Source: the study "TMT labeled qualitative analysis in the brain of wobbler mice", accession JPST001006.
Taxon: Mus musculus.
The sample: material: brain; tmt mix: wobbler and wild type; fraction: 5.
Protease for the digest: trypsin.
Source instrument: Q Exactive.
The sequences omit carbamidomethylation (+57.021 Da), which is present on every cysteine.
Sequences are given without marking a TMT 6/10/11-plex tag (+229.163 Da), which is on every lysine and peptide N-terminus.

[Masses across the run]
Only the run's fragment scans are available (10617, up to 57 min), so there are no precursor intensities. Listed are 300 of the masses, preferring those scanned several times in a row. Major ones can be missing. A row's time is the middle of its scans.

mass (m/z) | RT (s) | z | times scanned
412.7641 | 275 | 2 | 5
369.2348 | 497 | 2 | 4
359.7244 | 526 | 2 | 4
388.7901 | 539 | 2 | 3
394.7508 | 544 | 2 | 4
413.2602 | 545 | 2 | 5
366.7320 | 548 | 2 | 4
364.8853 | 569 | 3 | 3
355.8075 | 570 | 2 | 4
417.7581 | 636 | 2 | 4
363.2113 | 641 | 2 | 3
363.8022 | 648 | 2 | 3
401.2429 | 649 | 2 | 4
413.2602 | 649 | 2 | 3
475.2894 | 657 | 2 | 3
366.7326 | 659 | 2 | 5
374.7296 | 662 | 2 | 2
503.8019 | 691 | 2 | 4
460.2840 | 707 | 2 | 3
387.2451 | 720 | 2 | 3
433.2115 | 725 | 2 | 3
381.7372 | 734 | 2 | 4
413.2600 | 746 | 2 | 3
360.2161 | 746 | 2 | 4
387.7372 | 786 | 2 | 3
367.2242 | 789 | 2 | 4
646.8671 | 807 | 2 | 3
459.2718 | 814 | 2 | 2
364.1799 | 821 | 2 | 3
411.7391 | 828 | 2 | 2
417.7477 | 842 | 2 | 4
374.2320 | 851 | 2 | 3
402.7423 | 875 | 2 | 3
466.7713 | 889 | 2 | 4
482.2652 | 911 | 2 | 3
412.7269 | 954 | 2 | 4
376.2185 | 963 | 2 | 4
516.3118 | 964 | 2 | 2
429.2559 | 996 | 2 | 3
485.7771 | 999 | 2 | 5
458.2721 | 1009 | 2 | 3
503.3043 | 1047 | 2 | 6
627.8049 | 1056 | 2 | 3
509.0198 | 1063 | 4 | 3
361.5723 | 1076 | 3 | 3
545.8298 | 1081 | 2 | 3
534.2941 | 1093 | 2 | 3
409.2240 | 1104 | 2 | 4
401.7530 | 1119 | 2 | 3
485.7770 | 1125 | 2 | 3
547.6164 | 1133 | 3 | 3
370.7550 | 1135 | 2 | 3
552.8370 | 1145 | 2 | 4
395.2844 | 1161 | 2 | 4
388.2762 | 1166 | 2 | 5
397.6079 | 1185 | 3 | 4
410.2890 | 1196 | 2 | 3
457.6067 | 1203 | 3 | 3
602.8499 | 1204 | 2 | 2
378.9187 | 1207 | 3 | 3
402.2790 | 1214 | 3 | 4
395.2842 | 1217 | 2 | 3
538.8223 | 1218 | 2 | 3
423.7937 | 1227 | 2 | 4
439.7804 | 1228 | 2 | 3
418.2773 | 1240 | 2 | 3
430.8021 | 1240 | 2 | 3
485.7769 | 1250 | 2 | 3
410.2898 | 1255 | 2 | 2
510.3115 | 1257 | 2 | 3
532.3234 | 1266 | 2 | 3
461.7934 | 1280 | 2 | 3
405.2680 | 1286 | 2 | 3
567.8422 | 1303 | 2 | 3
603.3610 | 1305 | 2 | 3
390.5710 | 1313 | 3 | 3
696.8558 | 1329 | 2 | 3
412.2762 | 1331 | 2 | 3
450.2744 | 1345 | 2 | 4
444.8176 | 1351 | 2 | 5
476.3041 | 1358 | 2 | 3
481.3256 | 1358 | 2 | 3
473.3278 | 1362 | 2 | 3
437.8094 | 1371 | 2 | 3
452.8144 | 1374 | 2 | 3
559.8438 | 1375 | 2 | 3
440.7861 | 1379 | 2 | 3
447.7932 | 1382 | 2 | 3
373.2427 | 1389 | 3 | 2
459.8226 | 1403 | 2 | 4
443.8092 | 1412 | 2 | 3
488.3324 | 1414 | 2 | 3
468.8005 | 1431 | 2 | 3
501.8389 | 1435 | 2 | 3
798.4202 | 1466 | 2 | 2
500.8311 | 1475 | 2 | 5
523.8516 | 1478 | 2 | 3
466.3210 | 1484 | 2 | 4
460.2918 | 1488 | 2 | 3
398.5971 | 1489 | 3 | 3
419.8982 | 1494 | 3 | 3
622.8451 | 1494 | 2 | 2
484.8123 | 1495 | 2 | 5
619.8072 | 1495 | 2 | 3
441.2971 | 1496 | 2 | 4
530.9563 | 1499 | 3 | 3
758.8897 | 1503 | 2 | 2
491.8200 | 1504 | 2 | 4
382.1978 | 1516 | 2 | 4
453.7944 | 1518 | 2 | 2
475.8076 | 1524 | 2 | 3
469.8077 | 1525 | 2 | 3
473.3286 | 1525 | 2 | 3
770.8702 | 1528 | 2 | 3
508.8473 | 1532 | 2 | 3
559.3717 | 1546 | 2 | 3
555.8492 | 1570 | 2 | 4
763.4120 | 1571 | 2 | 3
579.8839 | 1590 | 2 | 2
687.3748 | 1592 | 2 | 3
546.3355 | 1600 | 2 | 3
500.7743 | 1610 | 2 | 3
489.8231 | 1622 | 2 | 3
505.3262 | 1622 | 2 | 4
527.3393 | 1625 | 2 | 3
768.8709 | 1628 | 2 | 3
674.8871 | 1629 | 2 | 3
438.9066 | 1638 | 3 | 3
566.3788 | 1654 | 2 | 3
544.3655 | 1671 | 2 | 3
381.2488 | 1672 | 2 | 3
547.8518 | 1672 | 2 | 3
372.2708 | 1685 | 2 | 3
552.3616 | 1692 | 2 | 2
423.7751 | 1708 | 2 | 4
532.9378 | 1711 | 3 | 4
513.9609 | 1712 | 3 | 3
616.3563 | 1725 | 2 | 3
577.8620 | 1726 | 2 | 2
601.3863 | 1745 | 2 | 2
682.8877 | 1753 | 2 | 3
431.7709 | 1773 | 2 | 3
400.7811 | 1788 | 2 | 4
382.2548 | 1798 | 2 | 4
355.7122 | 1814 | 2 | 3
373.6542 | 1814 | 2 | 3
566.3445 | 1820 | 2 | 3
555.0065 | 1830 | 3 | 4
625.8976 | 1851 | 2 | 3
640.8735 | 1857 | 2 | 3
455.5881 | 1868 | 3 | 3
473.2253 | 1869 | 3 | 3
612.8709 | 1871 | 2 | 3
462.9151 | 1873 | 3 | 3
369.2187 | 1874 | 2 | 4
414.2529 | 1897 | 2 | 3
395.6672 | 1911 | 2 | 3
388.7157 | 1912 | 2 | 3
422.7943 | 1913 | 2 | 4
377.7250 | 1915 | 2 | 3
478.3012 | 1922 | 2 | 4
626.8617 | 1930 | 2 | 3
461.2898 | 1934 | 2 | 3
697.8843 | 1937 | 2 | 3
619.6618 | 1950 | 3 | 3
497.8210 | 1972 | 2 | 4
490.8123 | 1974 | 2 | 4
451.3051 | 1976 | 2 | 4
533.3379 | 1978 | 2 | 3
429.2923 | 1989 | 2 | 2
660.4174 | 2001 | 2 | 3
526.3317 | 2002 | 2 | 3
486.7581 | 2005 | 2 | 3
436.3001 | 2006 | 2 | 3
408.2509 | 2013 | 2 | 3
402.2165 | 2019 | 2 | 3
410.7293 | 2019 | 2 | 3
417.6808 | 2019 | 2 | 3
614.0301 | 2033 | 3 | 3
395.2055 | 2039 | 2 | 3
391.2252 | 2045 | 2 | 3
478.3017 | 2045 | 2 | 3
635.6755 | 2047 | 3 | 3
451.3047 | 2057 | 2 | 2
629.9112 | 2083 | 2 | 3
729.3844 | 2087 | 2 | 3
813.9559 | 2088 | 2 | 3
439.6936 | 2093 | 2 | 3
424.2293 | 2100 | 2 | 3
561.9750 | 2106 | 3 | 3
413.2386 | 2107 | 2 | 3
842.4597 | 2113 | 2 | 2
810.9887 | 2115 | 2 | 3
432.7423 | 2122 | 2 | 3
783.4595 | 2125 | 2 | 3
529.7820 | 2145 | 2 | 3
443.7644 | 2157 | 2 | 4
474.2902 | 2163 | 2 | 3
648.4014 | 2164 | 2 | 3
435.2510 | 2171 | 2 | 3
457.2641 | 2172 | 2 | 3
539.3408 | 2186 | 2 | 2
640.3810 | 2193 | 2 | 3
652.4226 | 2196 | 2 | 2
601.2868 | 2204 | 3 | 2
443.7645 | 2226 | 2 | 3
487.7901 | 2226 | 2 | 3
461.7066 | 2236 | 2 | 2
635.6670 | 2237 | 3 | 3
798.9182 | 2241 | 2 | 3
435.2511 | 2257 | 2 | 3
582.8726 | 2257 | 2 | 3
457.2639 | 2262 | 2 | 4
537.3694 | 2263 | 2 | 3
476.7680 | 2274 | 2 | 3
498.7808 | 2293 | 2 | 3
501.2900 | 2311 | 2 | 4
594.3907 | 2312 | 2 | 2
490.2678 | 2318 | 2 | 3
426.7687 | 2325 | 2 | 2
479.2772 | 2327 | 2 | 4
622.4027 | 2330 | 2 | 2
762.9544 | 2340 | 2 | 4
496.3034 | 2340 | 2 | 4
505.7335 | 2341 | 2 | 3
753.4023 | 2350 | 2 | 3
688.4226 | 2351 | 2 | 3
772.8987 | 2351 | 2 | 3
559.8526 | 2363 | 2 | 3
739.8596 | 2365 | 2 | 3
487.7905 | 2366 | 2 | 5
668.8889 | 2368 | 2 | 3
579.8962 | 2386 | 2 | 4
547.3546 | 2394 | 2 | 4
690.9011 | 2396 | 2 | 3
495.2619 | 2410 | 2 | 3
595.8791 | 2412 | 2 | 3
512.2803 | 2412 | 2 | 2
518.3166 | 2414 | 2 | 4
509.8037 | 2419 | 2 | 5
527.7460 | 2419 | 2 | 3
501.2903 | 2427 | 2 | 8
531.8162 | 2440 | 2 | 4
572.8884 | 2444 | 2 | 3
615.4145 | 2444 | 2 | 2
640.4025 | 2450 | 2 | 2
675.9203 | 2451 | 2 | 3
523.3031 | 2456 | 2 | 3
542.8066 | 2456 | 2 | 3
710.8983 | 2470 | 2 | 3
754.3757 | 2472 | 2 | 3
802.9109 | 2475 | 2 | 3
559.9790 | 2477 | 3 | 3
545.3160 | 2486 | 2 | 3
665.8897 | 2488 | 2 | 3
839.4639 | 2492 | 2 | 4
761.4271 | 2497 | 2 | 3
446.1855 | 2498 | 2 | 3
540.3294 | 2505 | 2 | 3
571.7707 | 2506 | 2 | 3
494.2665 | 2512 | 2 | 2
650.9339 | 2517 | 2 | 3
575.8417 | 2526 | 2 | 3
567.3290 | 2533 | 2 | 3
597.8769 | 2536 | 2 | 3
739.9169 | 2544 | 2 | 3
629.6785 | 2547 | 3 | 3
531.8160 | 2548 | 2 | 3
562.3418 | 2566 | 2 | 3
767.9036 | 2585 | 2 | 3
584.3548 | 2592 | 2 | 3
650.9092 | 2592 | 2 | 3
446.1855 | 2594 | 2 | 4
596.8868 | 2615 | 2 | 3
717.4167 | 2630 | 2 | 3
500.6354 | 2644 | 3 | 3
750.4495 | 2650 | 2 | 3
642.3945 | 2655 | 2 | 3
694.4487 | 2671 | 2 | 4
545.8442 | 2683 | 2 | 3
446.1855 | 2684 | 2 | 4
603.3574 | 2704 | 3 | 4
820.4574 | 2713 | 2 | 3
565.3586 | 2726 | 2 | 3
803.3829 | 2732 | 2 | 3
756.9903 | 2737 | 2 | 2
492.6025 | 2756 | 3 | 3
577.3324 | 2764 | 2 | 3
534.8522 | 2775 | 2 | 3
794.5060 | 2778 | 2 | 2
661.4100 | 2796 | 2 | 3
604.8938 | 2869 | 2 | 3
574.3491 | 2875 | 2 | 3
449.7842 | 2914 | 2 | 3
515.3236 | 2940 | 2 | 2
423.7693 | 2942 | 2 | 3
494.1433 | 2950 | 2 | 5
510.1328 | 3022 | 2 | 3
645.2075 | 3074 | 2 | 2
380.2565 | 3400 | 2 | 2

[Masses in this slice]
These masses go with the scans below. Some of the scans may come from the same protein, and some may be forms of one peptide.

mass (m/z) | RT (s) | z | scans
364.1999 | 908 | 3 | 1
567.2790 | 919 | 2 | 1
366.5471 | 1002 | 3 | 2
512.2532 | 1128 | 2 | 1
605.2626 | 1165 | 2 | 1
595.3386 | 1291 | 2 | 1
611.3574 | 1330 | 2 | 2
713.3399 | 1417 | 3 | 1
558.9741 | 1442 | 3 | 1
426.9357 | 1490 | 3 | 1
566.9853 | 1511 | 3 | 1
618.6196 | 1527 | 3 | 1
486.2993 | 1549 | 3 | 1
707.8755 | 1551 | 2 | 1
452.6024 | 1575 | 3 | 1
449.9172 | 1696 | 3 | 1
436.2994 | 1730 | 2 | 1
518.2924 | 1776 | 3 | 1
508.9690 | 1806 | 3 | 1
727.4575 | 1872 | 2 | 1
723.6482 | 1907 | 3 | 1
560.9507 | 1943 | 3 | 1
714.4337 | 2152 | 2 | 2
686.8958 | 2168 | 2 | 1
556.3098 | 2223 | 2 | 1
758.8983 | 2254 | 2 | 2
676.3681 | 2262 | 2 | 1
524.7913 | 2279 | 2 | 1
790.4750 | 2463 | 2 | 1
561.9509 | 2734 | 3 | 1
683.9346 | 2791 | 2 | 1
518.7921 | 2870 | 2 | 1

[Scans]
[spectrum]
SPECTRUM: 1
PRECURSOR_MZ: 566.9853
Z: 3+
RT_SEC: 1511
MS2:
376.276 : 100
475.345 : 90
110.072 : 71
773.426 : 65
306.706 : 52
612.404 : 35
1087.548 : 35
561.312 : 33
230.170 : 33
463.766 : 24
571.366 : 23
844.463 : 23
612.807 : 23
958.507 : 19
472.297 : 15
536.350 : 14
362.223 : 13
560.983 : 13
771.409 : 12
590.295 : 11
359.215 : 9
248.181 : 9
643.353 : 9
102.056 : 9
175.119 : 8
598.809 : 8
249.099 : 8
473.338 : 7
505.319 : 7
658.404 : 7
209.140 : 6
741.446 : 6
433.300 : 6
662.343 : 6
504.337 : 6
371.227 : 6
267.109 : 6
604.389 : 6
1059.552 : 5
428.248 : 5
Interpretation: ELVSDANQ(deam)HVK [0.98]
From: Serine/threonine-protein phosphatase 2A 65 kDa regulatory subunit A alpha isoform (Ppp2r1a, Q76MZ3)
Peak assignments: 102.056 = immonium E, 110.072 = immonium H, 230.170 = tag ion, 267.109 = int. Q(deam)H, 306.706 = y3++, 359.215 = b1, 371.227 = y4++, 376.276 = y1, 428.248 = y5++, 463.766 = y6++, 472.297 = b2, 475.345 = y2, 560.983 = parent-H2O+++, 561.312 = parent-NH3+++, 571.366 = b3, 612.404 = y3, 612.807 = b9++, 658.404 = b4, 662.343 = b10++, 741.446 = y4, 773.426 = b5, 844.463 = b6, 958.507 = b7, 1059.552 = a8, 1087.548 = b8

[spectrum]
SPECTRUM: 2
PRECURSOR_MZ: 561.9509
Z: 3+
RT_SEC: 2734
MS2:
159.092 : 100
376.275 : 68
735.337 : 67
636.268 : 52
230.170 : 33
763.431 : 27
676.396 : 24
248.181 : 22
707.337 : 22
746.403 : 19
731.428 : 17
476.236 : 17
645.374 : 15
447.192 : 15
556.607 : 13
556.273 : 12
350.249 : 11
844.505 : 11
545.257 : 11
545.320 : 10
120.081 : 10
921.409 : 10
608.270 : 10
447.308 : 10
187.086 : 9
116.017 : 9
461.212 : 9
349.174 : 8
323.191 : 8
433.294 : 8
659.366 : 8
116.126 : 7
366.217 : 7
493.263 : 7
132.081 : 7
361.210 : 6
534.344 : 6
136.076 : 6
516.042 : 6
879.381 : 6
Interpretation: MDCVWSNWK [0.99]
From: Reticulon (Rtn1, A3QM89)
Peak assignments: 159.092 = immonium W, 230.170 = tag ion, 361.210 = b1, 376.275 = y1, 476.236 = b2, 556.273 = parent-NH3+++, 556.607 = parent-NH3+++ isotope, 608.270 = a3, 636.268 = b3, 659.366 = y3-NH3, 676.396 = y3, 707.337 = a4, 735.337 = b4, 746.403 = y4-NH3, 763.431 = y4, 921.409 = b5

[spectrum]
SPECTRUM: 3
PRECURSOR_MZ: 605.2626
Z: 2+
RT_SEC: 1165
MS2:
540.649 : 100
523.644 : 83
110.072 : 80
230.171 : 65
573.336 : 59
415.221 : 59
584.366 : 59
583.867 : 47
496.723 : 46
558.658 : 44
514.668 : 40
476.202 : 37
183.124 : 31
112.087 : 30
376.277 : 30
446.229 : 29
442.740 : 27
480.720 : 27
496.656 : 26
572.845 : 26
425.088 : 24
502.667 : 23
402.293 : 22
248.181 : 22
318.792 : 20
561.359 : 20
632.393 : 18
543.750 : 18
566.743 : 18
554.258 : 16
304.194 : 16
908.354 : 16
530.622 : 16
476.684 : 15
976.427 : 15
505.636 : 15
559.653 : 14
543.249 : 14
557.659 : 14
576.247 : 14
Interpretation: unidentified

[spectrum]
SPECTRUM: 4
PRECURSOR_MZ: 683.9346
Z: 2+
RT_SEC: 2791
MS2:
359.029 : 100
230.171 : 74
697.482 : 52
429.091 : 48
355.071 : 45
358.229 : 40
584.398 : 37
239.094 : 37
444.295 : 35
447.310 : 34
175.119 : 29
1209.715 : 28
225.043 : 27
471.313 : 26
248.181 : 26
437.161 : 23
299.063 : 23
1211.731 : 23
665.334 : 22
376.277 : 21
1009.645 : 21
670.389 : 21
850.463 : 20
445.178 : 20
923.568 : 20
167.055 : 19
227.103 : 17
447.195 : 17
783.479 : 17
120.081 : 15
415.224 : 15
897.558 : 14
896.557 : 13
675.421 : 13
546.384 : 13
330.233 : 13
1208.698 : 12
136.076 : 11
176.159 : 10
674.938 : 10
Interpretation: QLLLPELGVR [0.99]
From: Adenylyltransferase and sulfurtransferase MOCS3 (Mocs3, A2BDX3)
Peak assignments: 175.119 = y1, 230.171 = tag ion, 330.233 = a1, 358.229 = b1, 444.295 = y4, 471.313 = b2, 584.398 = b3, 670.389 = y6, 674.938 = parent-H2O++, 675.421 = parent-NH3++, 697.482 = b4, 783.479 = y7, 896.557 = y8, 897.558 = y8 isotope, 923.568 = b6, 1009.645 = y9

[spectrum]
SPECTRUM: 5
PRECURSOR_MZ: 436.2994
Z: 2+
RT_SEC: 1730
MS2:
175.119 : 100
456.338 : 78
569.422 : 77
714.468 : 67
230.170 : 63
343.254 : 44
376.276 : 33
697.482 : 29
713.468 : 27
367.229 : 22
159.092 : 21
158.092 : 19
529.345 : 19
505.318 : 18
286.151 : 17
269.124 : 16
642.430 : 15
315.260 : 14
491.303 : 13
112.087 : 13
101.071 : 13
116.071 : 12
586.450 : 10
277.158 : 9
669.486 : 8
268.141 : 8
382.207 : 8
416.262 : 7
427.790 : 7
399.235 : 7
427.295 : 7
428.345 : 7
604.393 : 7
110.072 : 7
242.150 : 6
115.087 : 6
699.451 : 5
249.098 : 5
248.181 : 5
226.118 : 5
Interpretation: no peptide assigned

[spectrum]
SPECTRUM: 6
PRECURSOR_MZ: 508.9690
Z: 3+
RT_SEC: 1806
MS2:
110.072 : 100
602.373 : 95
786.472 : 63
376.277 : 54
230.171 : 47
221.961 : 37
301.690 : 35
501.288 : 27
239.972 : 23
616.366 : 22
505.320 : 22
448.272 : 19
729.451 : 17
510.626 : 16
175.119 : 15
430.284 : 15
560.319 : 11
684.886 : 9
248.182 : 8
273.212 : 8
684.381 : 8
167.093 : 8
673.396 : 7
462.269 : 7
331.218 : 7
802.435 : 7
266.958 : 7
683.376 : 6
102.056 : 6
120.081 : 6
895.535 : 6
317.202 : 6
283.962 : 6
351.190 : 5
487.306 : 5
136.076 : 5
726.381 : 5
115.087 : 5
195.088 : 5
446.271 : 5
Interpretation: TVWLGHPEK [0.99]
From: Probable phospholipid-transporting ATPase IIA (Atp9a, O70228)
Peak assignments: 102.056 = immonium E, 110.072 = immonium H, 167.093 = int. GH-CO, 195.088 = int. GH, 230.171 = tag ion, 301.690 = y3++, 331.218 = b1, 376.277 = y1, 430.284 = b2, 446.271 = y6-H2O++, 462.269 = b6++, 487.306 = y2-H2O, 505.320 = y2, 602.373 = y3, 616.366 = b3, 729.451 = b4, 786.472 = b5

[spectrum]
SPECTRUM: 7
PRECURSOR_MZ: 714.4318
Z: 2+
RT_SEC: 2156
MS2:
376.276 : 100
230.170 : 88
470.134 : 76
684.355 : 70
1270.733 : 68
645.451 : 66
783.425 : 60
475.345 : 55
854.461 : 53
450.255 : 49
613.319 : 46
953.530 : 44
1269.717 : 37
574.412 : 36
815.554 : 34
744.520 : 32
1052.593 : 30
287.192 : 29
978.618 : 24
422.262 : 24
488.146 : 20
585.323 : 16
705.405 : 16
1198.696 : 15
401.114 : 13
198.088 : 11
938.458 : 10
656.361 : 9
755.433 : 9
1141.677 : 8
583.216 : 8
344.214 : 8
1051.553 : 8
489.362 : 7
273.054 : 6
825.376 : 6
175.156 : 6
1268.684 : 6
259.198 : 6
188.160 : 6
Interpretation: GYYAVAVVK [0.99]
From: Serotransferrin (Tf, Q921I1)
Peak assignments: 230.170 = tag ion, 259.198 = a1, 287.192 = b1, 376.276 = y1, 422.262 = a2, 450.255 = b2, 475.345 = y2, 574.412 = y3, 585.323 = a3, 613.319 = b3, 645.451 = y4, 656.361 = a4, 684.355 = b4, 744.520 = y5, 755.433 = a5, 783.425 = b5, 815.554 = y6, 854.461 = b6, 953.530 = b7, 978.618 = y7, 1052.593 = b8, 1141.677 = y8

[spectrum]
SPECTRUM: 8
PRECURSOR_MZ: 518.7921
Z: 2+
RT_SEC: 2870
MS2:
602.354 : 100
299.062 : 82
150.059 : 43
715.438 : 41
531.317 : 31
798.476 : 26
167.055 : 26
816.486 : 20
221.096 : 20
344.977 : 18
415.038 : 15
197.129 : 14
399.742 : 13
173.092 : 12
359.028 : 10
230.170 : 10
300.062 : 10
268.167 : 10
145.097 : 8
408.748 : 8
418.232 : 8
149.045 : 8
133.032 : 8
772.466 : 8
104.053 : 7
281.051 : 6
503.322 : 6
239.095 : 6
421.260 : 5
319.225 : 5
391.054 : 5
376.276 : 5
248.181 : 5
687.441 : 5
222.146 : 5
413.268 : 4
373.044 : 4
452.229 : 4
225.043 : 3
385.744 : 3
Interpretation: MGLALTAM [0.99]
From: Small glutamine-rich tetratricopeptide repeat-containing protein beta (Sgtb, Q8VD33)
Peak assignments: 104.053 = immonium M, 145.097 = int. TA-CO, 150.059 = y1, 173.092 = int. TA, 221.096 = y2, 230.170 = tag ion, 418.232 = b2, 503.322 = a3, 531.317 = b3, 602.354 = b4, 687.441 = a5, 715.438 = b5, 798.476 = b6-H2O, 816.486 = b6

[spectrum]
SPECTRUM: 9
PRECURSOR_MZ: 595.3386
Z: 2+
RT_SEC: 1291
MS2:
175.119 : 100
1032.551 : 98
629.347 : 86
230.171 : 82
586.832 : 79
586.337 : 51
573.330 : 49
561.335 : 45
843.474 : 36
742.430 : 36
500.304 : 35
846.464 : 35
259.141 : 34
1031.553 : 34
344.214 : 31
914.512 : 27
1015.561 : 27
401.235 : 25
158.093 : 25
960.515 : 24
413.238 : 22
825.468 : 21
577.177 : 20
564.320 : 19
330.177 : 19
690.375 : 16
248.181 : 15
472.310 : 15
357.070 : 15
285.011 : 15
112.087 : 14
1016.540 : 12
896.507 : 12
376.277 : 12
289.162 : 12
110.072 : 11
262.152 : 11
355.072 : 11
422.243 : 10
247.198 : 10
Interpretation: NGVELTATR [0.99]
From: Neuroplastin (Nptn, P97300)
Peak assignments: 112.087 = immonium R-NH3, 158.093 = y1-NH3, 175.119 = y1, 230.171 = tag ion, 259.141 = y2-NH3, 330.177 = y3-NH3, 344.214 = b1, 401.235 = b2, 472.310 = a3, 500.304 = b3, 561.335 = y5, 586.337 = parent-H2O++, 586.832 = parent-NH3++, 629.347 = b4, 690.375 = y6, 742.430 = b5, 825.468 = b6-H2O, 843.474 = b6, 846.464 = y8, 896.507 = b7-H2O, 914.512 = b7, 1015.561 = b8

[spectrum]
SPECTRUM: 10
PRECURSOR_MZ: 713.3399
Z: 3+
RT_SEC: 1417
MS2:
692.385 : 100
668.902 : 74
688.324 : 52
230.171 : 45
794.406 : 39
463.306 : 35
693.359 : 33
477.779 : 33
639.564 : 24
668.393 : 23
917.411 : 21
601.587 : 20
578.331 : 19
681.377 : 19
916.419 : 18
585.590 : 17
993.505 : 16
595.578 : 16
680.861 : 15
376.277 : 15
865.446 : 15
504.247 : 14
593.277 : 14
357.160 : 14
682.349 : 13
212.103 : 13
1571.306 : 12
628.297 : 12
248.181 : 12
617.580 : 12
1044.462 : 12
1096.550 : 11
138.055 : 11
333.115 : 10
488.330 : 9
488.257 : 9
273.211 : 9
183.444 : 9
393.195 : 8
Interpretation: NCPSPMQTGAATDDSK [0.90]
From: ELAV-like protein 4 (Elavl4, Q61701)
Peak assignments: 230.171 = tag ion, 357.160 = int. PMQ, 376.277 = y1, 463.306 = y2, 488.257 = y8-H2O++, 504.247 = b2, 578.331 = y3, 688.324 = b4, 693.359 = y4, 794.406 = y5, 865.446 = y6, 916.419 = b6, 993.505 = y8, 1044.462 = b7

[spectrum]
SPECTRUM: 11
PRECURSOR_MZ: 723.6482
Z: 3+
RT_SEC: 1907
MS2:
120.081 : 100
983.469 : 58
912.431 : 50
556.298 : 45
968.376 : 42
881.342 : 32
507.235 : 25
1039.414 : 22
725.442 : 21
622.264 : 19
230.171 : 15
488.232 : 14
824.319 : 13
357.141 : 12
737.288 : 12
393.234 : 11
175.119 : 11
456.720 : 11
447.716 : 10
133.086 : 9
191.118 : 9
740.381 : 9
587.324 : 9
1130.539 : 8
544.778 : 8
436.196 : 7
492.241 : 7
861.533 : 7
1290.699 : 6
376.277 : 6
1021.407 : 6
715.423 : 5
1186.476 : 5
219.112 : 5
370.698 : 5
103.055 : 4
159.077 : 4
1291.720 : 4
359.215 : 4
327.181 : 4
Interpretation: YYPSGDAFASGSDDATCR [0.99]
From: Guanine nucleotide-binding protein subunit beta-5 (Gnb5, P62881)
Peak assignments: 120.081 = immonium F, 159.077 = int. AS, 175.119 = y1, 191.118 = int. AF-CO, 219.112 = int. AF, 230.171 = tag ion, 357.141 = int. PSGD, 393.234 = b1, 436.196 = y3, 507.235 = y4, 556.298 = b2, 622.264 = y5, 737.288 = y6, 740.381 = b4, 824.319 = y7, 881.342 = y8, 912.431 = b6, 968.376 = y9, 983.469 = b7, 1021.407 = y10-H2O, 1039.414 = y10, 1130.539 = b8, 1186.476 = y11

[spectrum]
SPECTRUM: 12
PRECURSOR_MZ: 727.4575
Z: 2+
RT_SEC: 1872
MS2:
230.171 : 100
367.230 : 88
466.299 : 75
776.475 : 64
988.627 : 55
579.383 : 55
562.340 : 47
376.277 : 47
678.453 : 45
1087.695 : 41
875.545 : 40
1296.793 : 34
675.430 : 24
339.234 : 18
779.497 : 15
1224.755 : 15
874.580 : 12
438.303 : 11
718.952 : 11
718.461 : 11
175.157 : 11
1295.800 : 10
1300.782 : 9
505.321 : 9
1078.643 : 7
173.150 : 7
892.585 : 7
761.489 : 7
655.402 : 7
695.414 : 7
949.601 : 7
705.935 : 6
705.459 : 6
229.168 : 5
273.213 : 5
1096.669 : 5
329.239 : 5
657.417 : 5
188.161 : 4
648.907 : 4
Interpretation: HVLVTLGEK [0.99]
From: Myosin light polypeptide 6 (Myl6, Q60605)
Peak assignments: 230.171 = tag ion, 339.234 = a1, 367.230 = b1, 376.277 = y1, 438.303 = a2, 466.299 = b2, 505.321 = y2, 562.340 = y3, 579.383 = b3, 657.417 = y4-H2O, 675.430 = y4, 678.453 = b4, 718.461 = parent-H2O++, 718.952 = parent-NH3++, 761.489 = b5-H2O, 776.475 = y5, 779.497 = b5, 874.580 = b6-H2O, 875.545 = y6, 892.585 = b6, 949.601 = b7, 988.627 = y7, 1078.643 = b8, 1087.695 = y8

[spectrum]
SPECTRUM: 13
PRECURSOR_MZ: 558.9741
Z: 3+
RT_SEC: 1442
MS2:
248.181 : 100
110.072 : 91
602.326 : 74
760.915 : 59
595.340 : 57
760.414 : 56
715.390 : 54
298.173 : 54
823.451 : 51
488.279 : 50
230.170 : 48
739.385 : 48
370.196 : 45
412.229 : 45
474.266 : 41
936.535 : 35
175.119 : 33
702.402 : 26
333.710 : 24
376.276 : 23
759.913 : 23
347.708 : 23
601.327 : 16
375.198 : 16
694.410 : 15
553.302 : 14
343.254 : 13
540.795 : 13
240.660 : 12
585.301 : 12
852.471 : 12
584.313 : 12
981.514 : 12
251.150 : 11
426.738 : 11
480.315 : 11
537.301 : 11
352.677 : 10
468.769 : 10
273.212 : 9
Interpretation: LHDVELHQVAER [0.99]
From: Guanine nucleotide-binding protein subunit beta-5 (Gnb5, P62881)
Peak assignments: 110.072 = immonium H, 175.119 = y1, 230.170 = tag ion, 240.660 = b2++, 251.150 = int. LH, 298.173 = b3++, 343.254 = b1, 347.708 = b4++, 370.196 = y6++, 375.198 = y3, 412.229 = b5++, 426.738 = y7++, 468.769 = b6++, 474.266 = y4, 480.315 = b2, 537.301 = b7++, 540.795 = y9++, 553.302 = parent-NH3+++, 584.313 = y5-H2O, 585.301 = y5-NH3, 595.340 = b3, 601.327 = b8++, 602.326 = y5, 694.410 = b4, 739.385 = y6, 823.451 = b5, 852.471 = y7, 936.535 = b6, 981.514 = y8

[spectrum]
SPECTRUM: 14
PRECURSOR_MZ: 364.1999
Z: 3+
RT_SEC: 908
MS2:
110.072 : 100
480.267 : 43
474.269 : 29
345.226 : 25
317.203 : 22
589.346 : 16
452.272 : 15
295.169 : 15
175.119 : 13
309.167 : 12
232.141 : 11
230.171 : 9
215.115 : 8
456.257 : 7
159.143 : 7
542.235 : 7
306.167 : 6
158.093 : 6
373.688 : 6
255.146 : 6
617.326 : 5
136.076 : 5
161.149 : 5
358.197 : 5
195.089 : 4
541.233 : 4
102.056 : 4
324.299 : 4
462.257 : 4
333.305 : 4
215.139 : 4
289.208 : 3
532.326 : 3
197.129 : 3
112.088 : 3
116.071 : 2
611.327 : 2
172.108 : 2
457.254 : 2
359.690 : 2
Interpretation: SYHEIGR [0.99]
From: Electrogenic sodium bicarbonate cotransporter 1 (Slc4a4, O88343)
Peak assignments: 102.056 = immonium E, 110.072 = immonium H, 112.088 = immonium R-NH3, 136.076 = immonium Y, 158.093 = y1-NH3, 175.119 = y1, 215.115 = y2-NH3, 230.171 = tag ion, 232.141 = y2, 289.208 = a1, 306.167 = y5++, 309.167 = b3++, 317.203 = b1, 345.226 = y3, 358.197 = parent-H2O+++, 373.688 = b4++, 452.272 = a2, 456.257 = y4-H2O, 462.257 = b2-H2O, 474.269 = y4, 480.267 = b2, 611.327 = y5, 617.326 = b3

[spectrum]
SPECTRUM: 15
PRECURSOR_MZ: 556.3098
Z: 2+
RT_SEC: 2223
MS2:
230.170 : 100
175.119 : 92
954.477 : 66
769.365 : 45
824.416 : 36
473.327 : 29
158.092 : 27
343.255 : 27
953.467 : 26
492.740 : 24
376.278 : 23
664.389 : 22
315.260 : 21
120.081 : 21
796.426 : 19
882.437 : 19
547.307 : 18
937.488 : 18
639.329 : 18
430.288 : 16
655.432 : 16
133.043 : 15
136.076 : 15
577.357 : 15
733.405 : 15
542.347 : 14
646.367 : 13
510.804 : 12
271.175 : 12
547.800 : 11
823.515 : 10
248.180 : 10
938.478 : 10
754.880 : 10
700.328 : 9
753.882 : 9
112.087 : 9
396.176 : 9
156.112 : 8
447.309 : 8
Interpretation: LSFSCLR [0.98]
From: Rab3 GTPase-activating protein non-catalytic subunit (Rab3gap2, Q8BMG7)
Peak assignments: 112.087 = immonium R-NH3, 120.081 = immonium F, 133.043 = immonium C(cam), 158.092 = y1-NH3, 175.119 = y1, 230.170 = tag ion, 271.175 = y2-NH3, 315.260 = a1, 343.255 = b1, 430.288 = b2, 547.307 = parent-H2O++, 547.800 = parent-NH3++, 577.357 = b3, 664.389 = b4, 769.365 = y6, 796.426 = a5, 824.416 = b5

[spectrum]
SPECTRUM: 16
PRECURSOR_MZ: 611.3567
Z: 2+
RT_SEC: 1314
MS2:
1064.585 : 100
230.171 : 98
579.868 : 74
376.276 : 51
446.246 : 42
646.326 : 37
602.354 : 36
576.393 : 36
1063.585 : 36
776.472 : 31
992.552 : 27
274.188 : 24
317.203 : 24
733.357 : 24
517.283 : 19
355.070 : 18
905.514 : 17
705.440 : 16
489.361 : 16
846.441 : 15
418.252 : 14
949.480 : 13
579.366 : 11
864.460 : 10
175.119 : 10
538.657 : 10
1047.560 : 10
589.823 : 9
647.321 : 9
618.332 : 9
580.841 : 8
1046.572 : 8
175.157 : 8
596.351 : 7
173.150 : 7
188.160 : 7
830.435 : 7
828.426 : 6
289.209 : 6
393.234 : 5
Interpretation: SEAESLK [0.99]
From: Guanine nucleotide-binding protein subunit beta-5 (Gnb5, P62881)
Peak assignments: 230.171 = tag ion, 289.209 = a1, 317.203 = b1, 376.276 = y1, 418.252 = a2, 446.246 = b2, 489.361 = y2, 517.283 = b3, 576.393 = y3, 602.354 = parent-H2O++, 618.332 = a4, 646.326 = b4, 705.440 = y4, 733.357 = b5, 776.472 = y5, 828.426 = b6-H2O, 846.441 = b6, 905.514 = y6

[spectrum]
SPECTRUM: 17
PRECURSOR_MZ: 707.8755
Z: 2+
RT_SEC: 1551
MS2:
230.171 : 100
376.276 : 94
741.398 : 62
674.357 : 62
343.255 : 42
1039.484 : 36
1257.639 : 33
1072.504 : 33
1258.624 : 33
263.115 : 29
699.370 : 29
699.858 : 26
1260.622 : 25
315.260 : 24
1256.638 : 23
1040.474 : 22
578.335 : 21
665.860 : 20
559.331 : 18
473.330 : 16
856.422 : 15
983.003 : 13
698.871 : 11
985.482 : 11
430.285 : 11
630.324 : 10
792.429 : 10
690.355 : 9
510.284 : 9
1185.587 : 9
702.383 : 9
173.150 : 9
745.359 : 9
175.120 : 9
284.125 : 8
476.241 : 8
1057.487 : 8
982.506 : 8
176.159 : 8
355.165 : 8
Interpretation: ISEN(deam)YSDK [0.99]
From: Electrogenic sodium bicarbonate cotransporter 1 (Slc4a4, O88343)
Peak assignments: 230.171 = tag ion, 315.260 = a1, 343.255 = b1, 376.276 = y1, 430.285 = b2, 559.331 = b3, 578.335 = y3, 674.357 = b4, 698.871 = parent-H2O++, 699.370 = parent-NH3++, 741.398 = y4, 856.422 = y5, 985.482 = y6, 1039.484 = b7, 1072.504 = y7

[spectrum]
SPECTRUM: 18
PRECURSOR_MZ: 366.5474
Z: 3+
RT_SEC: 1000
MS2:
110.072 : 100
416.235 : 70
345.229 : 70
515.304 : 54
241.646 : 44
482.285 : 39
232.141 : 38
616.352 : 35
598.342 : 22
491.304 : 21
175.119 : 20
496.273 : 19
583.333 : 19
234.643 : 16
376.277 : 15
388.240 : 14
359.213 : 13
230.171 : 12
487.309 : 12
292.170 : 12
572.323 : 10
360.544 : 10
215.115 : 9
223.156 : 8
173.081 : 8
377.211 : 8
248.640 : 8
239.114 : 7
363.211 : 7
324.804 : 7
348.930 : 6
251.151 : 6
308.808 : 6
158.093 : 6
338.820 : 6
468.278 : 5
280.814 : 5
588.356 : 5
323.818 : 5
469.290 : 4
Interpretation: DAVTHIGR [0.99]
From: Eukaryotic translation initiation factor 4E (Eif4e, P63073)
Peak assignments: 110.072 = immonium H, 158.093 = y1-NH3, 175.119 = y1, 215.115 = y2-NH3, 223.156 = int. HI-CO, 230.171 = tag ion, 232.141 = y2, 239.114 = int. TH, 241.646 = y4++, 251.151 = int. HI, 292.170 = y5++, 345.229 = y3, 360.544 = parent-H2O+++, 377.211 = b5++, 388.240 = a2, 416.235 = b2, 482.285 = y4, 487.309 = a3, 515.304 = b3, 583.333 = y5, 588.356 = a4, 598.342 = b4-H2O, 616.352 = b4

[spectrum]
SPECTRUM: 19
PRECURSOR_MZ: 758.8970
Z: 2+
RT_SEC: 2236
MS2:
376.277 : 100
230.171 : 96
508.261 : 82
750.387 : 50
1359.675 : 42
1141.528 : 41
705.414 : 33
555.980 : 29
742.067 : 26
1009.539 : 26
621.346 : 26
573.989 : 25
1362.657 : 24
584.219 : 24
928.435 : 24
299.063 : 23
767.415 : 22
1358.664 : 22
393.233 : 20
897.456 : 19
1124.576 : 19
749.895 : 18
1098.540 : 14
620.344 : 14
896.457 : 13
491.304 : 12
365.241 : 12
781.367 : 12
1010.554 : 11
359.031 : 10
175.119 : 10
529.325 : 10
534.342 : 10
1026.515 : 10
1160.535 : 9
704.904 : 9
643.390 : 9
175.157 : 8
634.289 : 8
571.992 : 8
Interpretation: YDIEFEDK [0.99]
From: Neural cell adhesion molecule L1 (L1cam, P11627)
Peak assignments: 230.171 = tag ion, 365.241 = a1, 376.277 = y1, 393.233 = b1, 491.304 = y2, 508.261 = b2, 620.344 = y3, 621.346 = b3, 749.895 = parent-H2O++, 750.387 = b4, 767.415 = y4, 896.457 = y5, 897.456 = b5, 1009.539 = y6, 1124.576 = y7, 1141.528 = b7

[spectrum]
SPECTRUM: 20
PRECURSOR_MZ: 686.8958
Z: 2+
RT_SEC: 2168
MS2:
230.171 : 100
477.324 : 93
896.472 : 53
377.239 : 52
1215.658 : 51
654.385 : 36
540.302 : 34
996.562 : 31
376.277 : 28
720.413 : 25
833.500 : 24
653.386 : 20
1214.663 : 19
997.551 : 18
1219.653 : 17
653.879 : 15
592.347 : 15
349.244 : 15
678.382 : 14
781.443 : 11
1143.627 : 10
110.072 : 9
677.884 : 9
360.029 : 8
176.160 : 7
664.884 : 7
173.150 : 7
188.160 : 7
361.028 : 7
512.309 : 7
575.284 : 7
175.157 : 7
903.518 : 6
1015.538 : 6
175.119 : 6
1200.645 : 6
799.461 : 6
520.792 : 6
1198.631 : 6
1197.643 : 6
Interpretation: FYLQDTK [0.99]
From: Sarcolemmal membrane-associated protein (Slmap, Q3URD3)
Peak assignments: 230.171 = tag ion, 349.244 = a1, 376.277 = y1, 377.239 = b1, 477.324 = y2, 512.309 = a2, 540.302 = b2, 592.347 = y3, 653.386 = b3, 677.884 = parent-H2O++, 678.382 = parent-NH3++, 720.413 = y4, 781.443 = b4, 833.500 = y5, 896.472 = b5, 996.562 = y6

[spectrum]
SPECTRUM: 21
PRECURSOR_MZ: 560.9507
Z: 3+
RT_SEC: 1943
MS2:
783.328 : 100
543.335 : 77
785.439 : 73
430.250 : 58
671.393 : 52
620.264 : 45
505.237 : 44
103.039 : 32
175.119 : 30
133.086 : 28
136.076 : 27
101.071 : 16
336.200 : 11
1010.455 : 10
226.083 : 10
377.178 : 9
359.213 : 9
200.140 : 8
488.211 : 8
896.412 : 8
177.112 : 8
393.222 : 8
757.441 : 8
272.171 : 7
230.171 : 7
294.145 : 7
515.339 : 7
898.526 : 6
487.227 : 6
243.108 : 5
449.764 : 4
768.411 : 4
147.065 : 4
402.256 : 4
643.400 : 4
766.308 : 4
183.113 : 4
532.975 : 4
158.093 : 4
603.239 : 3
Interpretation: EALQNIYDQSDR [0.99]
From: Dihydropyrimidinase-related protein 2 (Dpysl2, A0AAQ4VMY7)
Peak assignments: 101.071 = immonium Q, 136.076 = immonium Y, 158.093 = y1-NH3, 175.119 = y1, 230.171 = tag ion, 243.108 = int. QN, 359.213 = b1, 377.178 = y3, 402.256 = a2, 430.250 = b2, 487.227 = y4-H2O, 488.211 = y4-NH3, 505.237 = y4, 515.339 = a3, 543.335 = b3, 603.239 = y5-NH3, 620.264 = y5, 643.400 = a4, 671.393 = b4, 757.441 = a5, 766.308 = y6-NH3, 768.411 = b5-NH3, 783.328 = y6, 785.439 = b5, 896.412 = y7, 898.526 = b6, 1010.455 = y8

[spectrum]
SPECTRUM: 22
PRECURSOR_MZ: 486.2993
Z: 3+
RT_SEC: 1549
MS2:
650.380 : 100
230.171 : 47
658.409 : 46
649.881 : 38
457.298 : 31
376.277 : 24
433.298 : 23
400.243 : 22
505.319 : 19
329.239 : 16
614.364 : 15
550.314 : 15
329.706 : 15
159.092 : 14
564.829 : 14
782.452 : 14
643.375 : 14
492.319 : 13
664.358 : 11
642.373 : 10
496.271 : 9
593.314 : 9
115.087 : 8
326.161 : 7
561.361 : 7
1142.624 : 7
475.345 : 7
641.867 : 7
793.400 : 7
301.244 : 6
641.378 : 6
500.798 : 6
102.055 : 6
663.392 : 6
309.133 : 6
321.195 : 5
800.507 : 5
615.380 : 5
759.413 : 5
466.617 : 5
Interpretation: VQWRPQGK [0.99]
From: Neural cell adhesion molecule L1 (L1cam, P11627)
Peak assignments: 159.092 = immonium W, 230.171 = tag ion, 301.244 = a1, 321.195 = y4-NH3++, 329.239 = b1, 329.706 = y4++, 376.277 = y1, 400.243 = b4++, 433.298 = y2, 457.298 = b2, 500.798 = y6++, 561.361 = y3, 564.829 = y7++, 615.380 = a3, 641.378 = y4-NH3, 643.375 = b3, 658.409 = y4, 782.452 = b4-NH3

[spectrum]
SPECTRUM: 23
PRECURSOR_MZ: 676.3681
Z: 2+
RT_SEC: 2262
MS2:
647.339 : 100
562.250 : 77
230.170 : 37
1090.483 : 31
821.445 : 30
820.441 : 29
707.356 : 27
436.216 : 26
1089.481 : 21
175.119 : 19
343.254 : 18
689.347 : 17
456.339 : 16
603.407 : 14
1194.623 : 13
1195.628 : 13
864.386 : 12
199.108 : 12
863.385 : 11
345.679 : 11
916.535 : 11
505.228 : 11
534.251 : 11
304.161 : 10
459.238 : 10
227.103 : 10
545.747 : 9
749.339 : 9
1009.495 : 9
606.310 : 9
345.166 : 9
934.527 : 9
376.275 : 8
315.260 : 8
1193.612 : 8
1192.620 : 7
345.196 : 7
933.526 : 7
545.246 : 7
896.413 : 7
Interpretation: LLFPTN(deam)SSSR [0.98]
From: Neural cell adhesion molecule L1 (L1cam, P11627)
Peak assignments: 175.119 = y1, 230.170 = tag ion, 315.260 = a1, 343.254 = b1, 436.216 = y4, 456.339 = b2, 603.407 = b3, 749.339 = y7, 896.413 = y8, 916.535 = b6, 1009.495 = y9

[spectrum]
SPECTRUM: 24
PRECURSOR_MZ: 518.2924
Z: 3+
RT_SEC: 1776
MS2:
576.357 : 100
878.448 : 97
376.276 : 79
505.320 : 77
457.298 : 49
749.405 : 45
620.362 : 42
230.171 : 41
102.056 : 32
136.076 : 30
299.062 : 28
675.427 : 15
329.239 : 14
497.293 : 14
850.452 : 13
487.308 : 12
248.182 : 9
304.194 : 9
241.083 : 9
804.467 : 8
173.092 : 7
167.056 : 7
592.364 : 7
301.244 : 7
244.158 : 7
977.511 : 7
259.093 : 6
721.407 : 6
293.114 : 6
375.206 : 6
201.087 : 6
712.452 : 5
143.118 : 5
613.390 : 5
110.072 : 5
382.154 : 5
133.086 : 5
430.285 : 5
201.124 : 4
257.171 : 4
Interpretation: VQYEEVAEK [0.99]
From: Vacuolar protein sorting-associated protein 52 homolog (Vps52, Q8C754)
Peak assignments: 102.056 = immonium E, 136.076 = immonium Y, 173.092 = int. AE-CO, 201.087 = int. AE, 230.171 = tag ion, 241.083 = int. EE-H2O, 244.158 = y2-H2O++, 259.093 = int. EE, 293.114 = int. YE, 301.244 = a1, 329.239 = b1, 376.276 = y1, 457.298 = b2, 487.308 = y2-H2O, 505.320 = y2, 576.357 = y3, 592.364 = a3, 620.362 = b3, 675.427 = y4, 721.407 = a4, 749.405 = b4, 804.467 = y5, 850.452 = a5, 878.448 = b5, 977.511 = b6

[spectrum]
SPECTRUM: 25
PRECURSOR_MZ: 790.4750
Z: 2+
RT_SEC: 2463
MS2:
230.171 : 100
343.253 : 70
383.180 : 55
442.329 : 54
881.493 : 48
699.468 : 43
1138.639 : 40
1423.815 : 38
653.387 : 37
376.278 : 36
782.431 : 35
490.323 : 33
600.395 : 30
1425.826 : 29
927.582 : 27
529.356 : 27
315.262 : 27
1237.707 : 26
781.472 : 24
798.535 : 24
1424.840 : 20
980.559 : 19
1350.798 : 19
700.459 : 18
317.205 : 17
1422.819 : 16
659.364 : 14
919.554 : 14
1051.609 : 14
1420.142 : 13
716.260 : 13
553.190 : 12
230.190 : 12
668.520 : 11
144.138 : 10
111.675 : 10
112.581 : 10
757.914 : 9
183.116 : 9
Interpretation: LVSAVVEYGGK [0.99]
From: Vacuolar protein sorting-associated protein 45 (Vps45, P97390)
Peak assignments: 230.171 = tag ion, 315.262 = a1, 343.253 = b1, 376.278 = y1, 442.329 = b2, 490.323 = y3, 529.356 = b3, 600.395 = b4, 653.387 = y4, 699.468 = b5, 781.472 = parent-H2O++, 782.431 = y5, 798.535 = b6, 881.493 = y6, 927.582 = b7, 980.559 = y7, 1051.609 = y8, 1138.639 = y9, 1237.707 = y10

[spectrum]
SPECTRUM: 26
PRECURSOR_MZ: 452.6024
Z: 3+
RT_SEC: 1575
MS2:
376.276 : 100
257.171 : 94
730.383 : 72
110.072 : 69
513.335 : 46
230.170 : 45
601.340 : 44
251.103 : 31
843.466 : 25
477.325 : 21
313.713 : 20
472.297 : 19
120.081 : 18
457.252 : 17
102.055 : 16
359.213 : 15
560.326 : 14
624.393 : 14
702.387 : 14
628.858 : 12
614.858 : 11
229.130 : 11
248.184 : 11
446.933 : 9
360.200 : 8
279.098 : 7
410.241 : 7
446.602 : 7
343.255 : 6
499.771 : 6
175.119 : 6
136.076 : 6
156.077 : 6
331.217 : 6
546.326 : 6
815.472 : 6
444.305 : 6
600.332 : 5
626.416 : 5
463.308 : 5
Interpretation: EIEELHK [0.55]; alternatively LEEELHK [0.40]
Another sequence also explains some of the peaks.
From: Protein orai-2 (Orai2, Q8BH10), if the peptide is right
Peak assignments, assuming the first: 102.055 = immonium E, 110.072 = immonium H, 230.170 = tag ion, 257.171 = y2++, 313.713 = y3++, 331.217 = a1, 359.213 = b1, 376.276 = y1, 444.305 = a2, 446.602 = parent-H2O+++, 446.933 = parent-H2O+++ isotope, 472.297 = b2, 513.335 = y2, 601.340 = b3, 626.416 = y3, 702.387 = a4, 730.383 = b4, 815.472 = a5, 843.466 = b5

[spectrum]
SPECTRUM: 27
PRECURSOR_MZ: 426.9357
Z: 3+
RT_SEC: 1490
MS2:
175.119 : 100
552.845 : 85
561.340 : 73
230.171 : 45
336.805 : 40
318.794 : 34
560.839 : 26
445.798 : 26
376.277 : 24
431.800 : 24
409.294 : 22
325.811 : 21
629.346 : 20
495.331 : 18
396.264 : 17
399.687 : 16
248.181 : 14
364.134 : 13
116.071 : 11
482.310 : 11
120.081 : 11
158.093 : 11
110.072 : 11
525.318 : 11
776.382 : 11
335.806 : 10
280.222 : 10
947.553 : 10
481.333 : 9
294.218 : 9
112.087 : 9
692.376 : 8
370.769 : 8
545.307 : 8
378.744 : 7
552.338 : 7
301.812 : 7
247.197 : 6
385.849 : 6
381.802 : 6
Interpretation: KFGVVDR [0.98]
From: Protein furry homolog (Fry, E9Q8I9)
Peak assignments: 112.087 = immonium R-NH3, 120.081 = immonium F, 158.093 = y1-NH3, 175.119 = y1, 230.171 = tag ion, 294.218 = b1++, 396.264 = b3++, 445.798 = b4++, 495.331 = b5++, 545.307 = y5, 552.845 = b6++, 692.376 = y6

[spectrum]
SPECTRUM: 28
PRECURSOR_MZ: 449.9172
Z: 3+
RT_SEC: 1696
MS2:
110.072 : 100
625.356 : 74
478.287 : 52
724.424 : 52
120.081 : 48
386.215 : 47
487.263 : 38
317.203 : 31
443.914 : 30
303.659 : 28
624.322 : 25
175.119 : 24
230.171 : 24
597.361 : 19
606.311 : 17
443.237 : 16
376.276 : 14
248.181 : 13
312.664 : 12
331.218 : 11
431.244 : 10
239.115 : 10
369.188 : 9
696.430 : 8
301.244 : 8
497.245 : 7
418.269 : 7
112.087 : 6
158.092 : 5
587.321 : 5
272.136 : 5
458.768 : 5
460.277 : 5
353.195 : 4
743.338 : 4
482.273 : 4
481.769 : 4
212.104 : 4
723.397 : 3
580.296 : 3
Interpretation: TFFVHTPNR [0.99]
From: 3-phosphoinositide-dependent protein kinase 1 (Pdpk1, Q9Z2A0)
Peak assignments: 110.072 = immonium H, 112.087 = immonium R-NH3, 120.081 = immonium F, 158.092 = y1-NH3, 175.119 = y1, 212.104 = int. PN, 230.171 = tag ion, 239.115 = int. HT, 272.136 = y2-NH3, 303.659 = y5-H2O++, 312.664 = y5++, 331.218 = b1, 353.195 = y6-H2O++, 369.188 = y3-NH3, 386.215 = y3, 431.244 = b5++, 443.914 = parent-H2O+++, 460.277 = b2-H2O, 478.287 = b2, 481.769 = b6++, 482.273 = b6++ isotope, 487.263 = y4, 587.321 = b8++, 597.361 = a3, 606.311 = y5-H2O, 624.322 = y5, 625.356 = b3, 696.430 = a4, 723.397 = y6, 724.424 = b4

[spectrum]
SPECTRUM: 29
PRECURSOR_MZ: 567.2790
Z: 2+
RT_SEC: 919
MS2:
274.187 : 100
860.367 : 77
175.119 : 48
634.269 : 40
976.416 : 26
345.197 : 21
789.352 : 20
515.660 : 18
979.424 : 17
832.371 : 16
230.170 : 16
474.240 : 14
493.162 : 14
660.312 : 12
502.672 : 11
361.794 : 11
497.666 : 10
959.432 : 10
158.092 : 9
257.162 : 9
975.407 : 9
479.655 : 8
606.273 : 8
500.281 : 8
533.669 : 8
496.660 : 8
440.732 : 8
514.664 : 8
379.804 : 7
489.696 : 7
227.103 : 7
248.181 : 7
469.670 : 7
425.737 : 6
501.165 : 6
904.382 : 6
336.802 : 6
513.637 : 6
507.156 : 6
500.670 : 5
Interpretation: DECPEVR [0.99]
From: Serine/threonine-protein phosphatase 2A 65 kDa regulatory subunit A alpha isoform (Ppp2r1a, Q76MZ3) (or a close relative)
Peak assignments: 158.092 = y1-NH3, 175.119 = y1, 227.103 = int. PE, 230.170 = tag ion, 257.162 = y2-NH3, 274.187 = y2, 345.197 = b1, 474.240 = b2, 500.281 = y4, 606.273 = a3, 634.269 = b3, 660.312 = y5, 789.352 = y6, 832.371 = a5, 860.367 = b5, 959.432 = b6

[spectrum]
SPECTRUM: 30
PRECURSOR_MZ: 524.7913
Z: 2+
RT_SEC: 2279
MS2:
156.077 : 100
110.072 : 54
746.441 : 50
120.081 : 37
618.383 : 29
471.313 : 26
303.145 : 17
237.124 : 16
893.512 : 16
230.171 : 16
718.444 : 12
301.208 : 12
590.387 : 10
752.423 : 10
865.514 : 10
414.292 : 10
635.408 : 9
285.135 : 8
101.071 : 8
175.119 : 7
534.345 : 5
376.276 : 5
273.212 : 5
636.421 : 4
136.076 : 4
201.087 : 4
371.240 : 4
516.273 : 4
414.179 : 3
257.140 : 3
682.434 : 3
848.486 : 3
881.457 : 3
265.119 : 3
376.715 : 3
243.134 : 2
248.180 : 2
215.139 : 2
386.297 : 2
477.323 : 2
Interpretation: ALGFQFH [0.99]
From: Mitochondrial import inner membrane translocase subunit TIM44 (Timm44, O35857)
Peak assignments: 101.071 = immonium Q, 110.072 = immonium H, 120.081 = immonium F, 156.077 = y1, 230.171 = tag ion, 273.212 = a1, 285.135 = y2-H2O, 301.208 = b1, 303.145 = y2, 386.297 = a2, 414.179 = y3-NH3, 414.292 = b2, 471.313 = b3, 590.387 = a4, 618.383 = b4, 718.444 = a5, 746.441 = b5, 865.514 = a6, 893.512 = b6

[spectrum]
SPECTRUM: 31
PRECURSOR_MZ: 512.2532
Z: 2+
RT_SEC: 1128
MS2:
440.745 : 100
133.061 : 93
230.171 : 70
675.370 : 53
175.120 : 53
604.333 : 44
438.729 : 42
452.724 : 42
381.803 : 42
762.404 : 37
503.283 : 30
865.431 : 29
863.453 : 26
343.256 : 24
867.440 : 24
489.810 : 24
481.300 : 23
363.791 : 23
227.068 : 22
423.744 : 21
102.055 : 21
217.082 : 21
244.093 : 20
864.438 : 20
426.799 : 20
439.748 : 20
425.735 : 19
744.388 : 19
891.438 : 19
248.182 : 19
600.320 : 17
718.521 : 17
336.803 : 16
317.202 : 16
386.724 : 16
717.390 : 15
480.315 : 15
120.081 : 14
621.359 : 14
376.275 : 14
Interpretation: unassigned

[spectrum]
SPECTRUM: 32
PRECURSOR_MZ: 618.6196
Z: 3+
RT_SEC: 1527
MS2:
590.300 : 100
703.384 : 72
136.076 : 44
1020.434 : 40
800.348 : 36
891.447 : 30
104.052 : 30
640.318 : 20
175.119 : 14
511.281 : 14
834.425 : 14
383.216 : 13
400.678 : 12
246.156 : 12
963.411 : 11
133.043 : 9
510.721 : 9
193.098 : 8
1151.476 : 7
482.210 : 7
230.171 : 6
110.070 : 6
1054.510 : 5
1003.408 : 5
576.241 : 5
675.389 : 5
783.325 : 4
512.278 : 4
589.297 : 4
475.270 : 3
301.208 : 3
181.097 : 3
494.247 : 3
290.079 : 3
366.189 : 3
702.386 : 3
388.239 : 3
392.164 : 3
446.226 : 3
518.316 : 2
Interpretation: ASSDLMGYCEQHAR [0.99]
From: Guanine nucleotide-binding protein G(I)/G(S)/G(O) subunit gamma-7 (Gng7, Q61016)
Peak assignments: 104.052 = immonium M, 110.070 = immonium H, 133.043 = immonium C(cam), 136.076 = immonium Y, 175.119 = y1, 230.171 = tag ion, 246.156 = y2, 290.079 = int. CE, 301.208 = b1, 366.189 = y3-NH3, 383.216 = y3, 388.239 = b2, 392.164 = y6-NH3++, 400.678 = y6++, 475.270 = b3, 482.210 = y7++, 494.247 = y4-NH3, 510.721 = y8++, 576.241 = y9++, 590.300 = b4, 640.318 = y5, 675.389 = a5, 703.384 = b5, 783.325 = y6-NH3, 800.348 = y6, 834.425 = b6, 891.447 = b7, 963.411 = y7, 1003.408 = y8-NH3, 1020.434 = y8, 1054.510 = b8, 1151.476 = y9

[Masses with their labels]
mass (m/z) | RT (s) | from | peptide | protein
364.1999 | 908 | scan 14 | SYHEIGR | Slc4a4
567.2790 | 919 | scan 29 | DECPEVR | Ppp2r1a (or a close relative)
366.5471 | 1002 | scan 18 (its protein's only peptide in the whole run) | DAVTHIGR | Eif4e (rests on one peptide)
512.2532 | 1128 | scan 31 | unlabelled | -
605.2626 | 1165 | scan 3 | unlabelled | -
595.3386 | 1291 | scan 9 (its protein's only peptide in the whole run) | NGVELTATR | Nptn (rests on one peptide)
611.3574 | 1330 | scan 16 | SEAESLK | Gnb5
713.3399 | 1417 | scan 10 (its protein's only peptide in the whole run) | NCPSPMQTGAATDDSK | Elavl4 (rests on one peptide)
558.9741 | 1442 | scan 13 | LHDVELHQVAER | Gnb5
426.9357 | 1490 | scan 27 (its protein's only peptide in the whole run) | KFGVVDR | Fry (rests on one peptide)
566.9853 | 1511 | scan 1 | ELVSDANQ(deam)HVK | Ppp2r1a
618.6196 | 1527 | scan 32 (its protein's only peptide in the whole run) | ASSDLMGYCEQHAR | Gng7 (rests on one peptide)
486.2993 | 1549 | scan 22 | VQWRPQGK | L1cam
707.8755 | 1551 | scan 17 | ISEN(deam)YSDK | Slc4a4
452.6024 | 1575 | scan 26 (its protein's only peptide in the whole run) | EIEELHK (uncertain) | Orai2, if the peptide is right (rests on one peptide)
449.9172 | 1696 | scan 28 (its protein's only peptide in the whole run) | TFFVHTPNR | Pdpk1 (rests on one peptide)
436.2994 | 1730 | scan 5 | unlabelled | -
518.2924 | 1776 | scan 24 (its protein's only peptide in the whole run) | VQYEEVAEK | Vps52 (rests on one peptide)
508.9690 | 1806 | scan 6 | TVWLGHPEK | Atp9a
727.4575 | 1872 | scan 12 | HVLVTLGEK | Myl6
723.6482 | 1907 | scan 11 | YYPSGDAFASGSDDATCR | Gnb5
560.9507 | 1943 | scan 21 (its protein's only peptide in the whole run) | EALQNIYDQSDR | Dpysl2 (rests on one peptide)
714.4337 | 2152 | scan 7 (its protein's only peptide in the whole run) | GYYAVAVVK | Tf (rests on one peptide)
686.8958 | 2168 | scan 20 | FYLQDTK | Slmap
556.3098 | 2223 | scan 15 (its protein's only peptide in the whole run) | LSFSCLR | Rab3gap2 (rests on one peptide)
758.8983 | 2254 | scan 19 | YDIEFEDK | L1cam
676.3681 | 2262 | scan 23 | LLFPTN(deam)SSSR | L1cam
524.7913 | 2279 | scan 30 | ALGFQFH | Timm44
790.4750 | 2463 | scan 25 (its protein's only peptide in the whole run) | LVSAVVEYGGK | Vps45 (rests on one peptide)
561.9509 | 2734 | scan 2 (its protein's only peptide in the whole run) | MDCVWSNWK | Rtn1 (rests on one peptide)
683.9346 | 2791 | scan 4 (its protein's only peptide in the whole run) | QLLLPELGVR | Mocs3 (rests on one peptide)
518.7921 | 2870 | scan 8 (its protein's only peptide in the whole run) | MGLALTAM | Sgtb (rests on one peptide)

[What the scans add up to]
- Scans 1 and 29: 2 peptides of Serine/threonine-protein phosphatase 2A 65 kDa regulatory subunit A alpha isoform (Ppp2r1a, Q76MZ3). These scans cover residues 332-342 and 375-381 of its 589 residues. 1 of the peptides could also come from a close relative.
- Scans 11, 13 and 16: 3 peptides of Guanine nucleotide-binding protein subunit beta-5 (Gnb5, P62881). These scans cover residues 59-65, 75-86 and 289-306 of its 395 residues.
- Scans 14 and 17: 2 peptides of Electrogenic sodium bicarbonate cotransporter 1 (Slc4a4, O88343). These scans cover residues 60-67 and 336-342 of its 1079 residues.
- Scans 19, 22 and 23: 3 peptides of Neural cell adhesion molecule L1 (L1cam, P11627). These scans cover residues 241-250, 647-654 and 751-758 of its 1260 residues.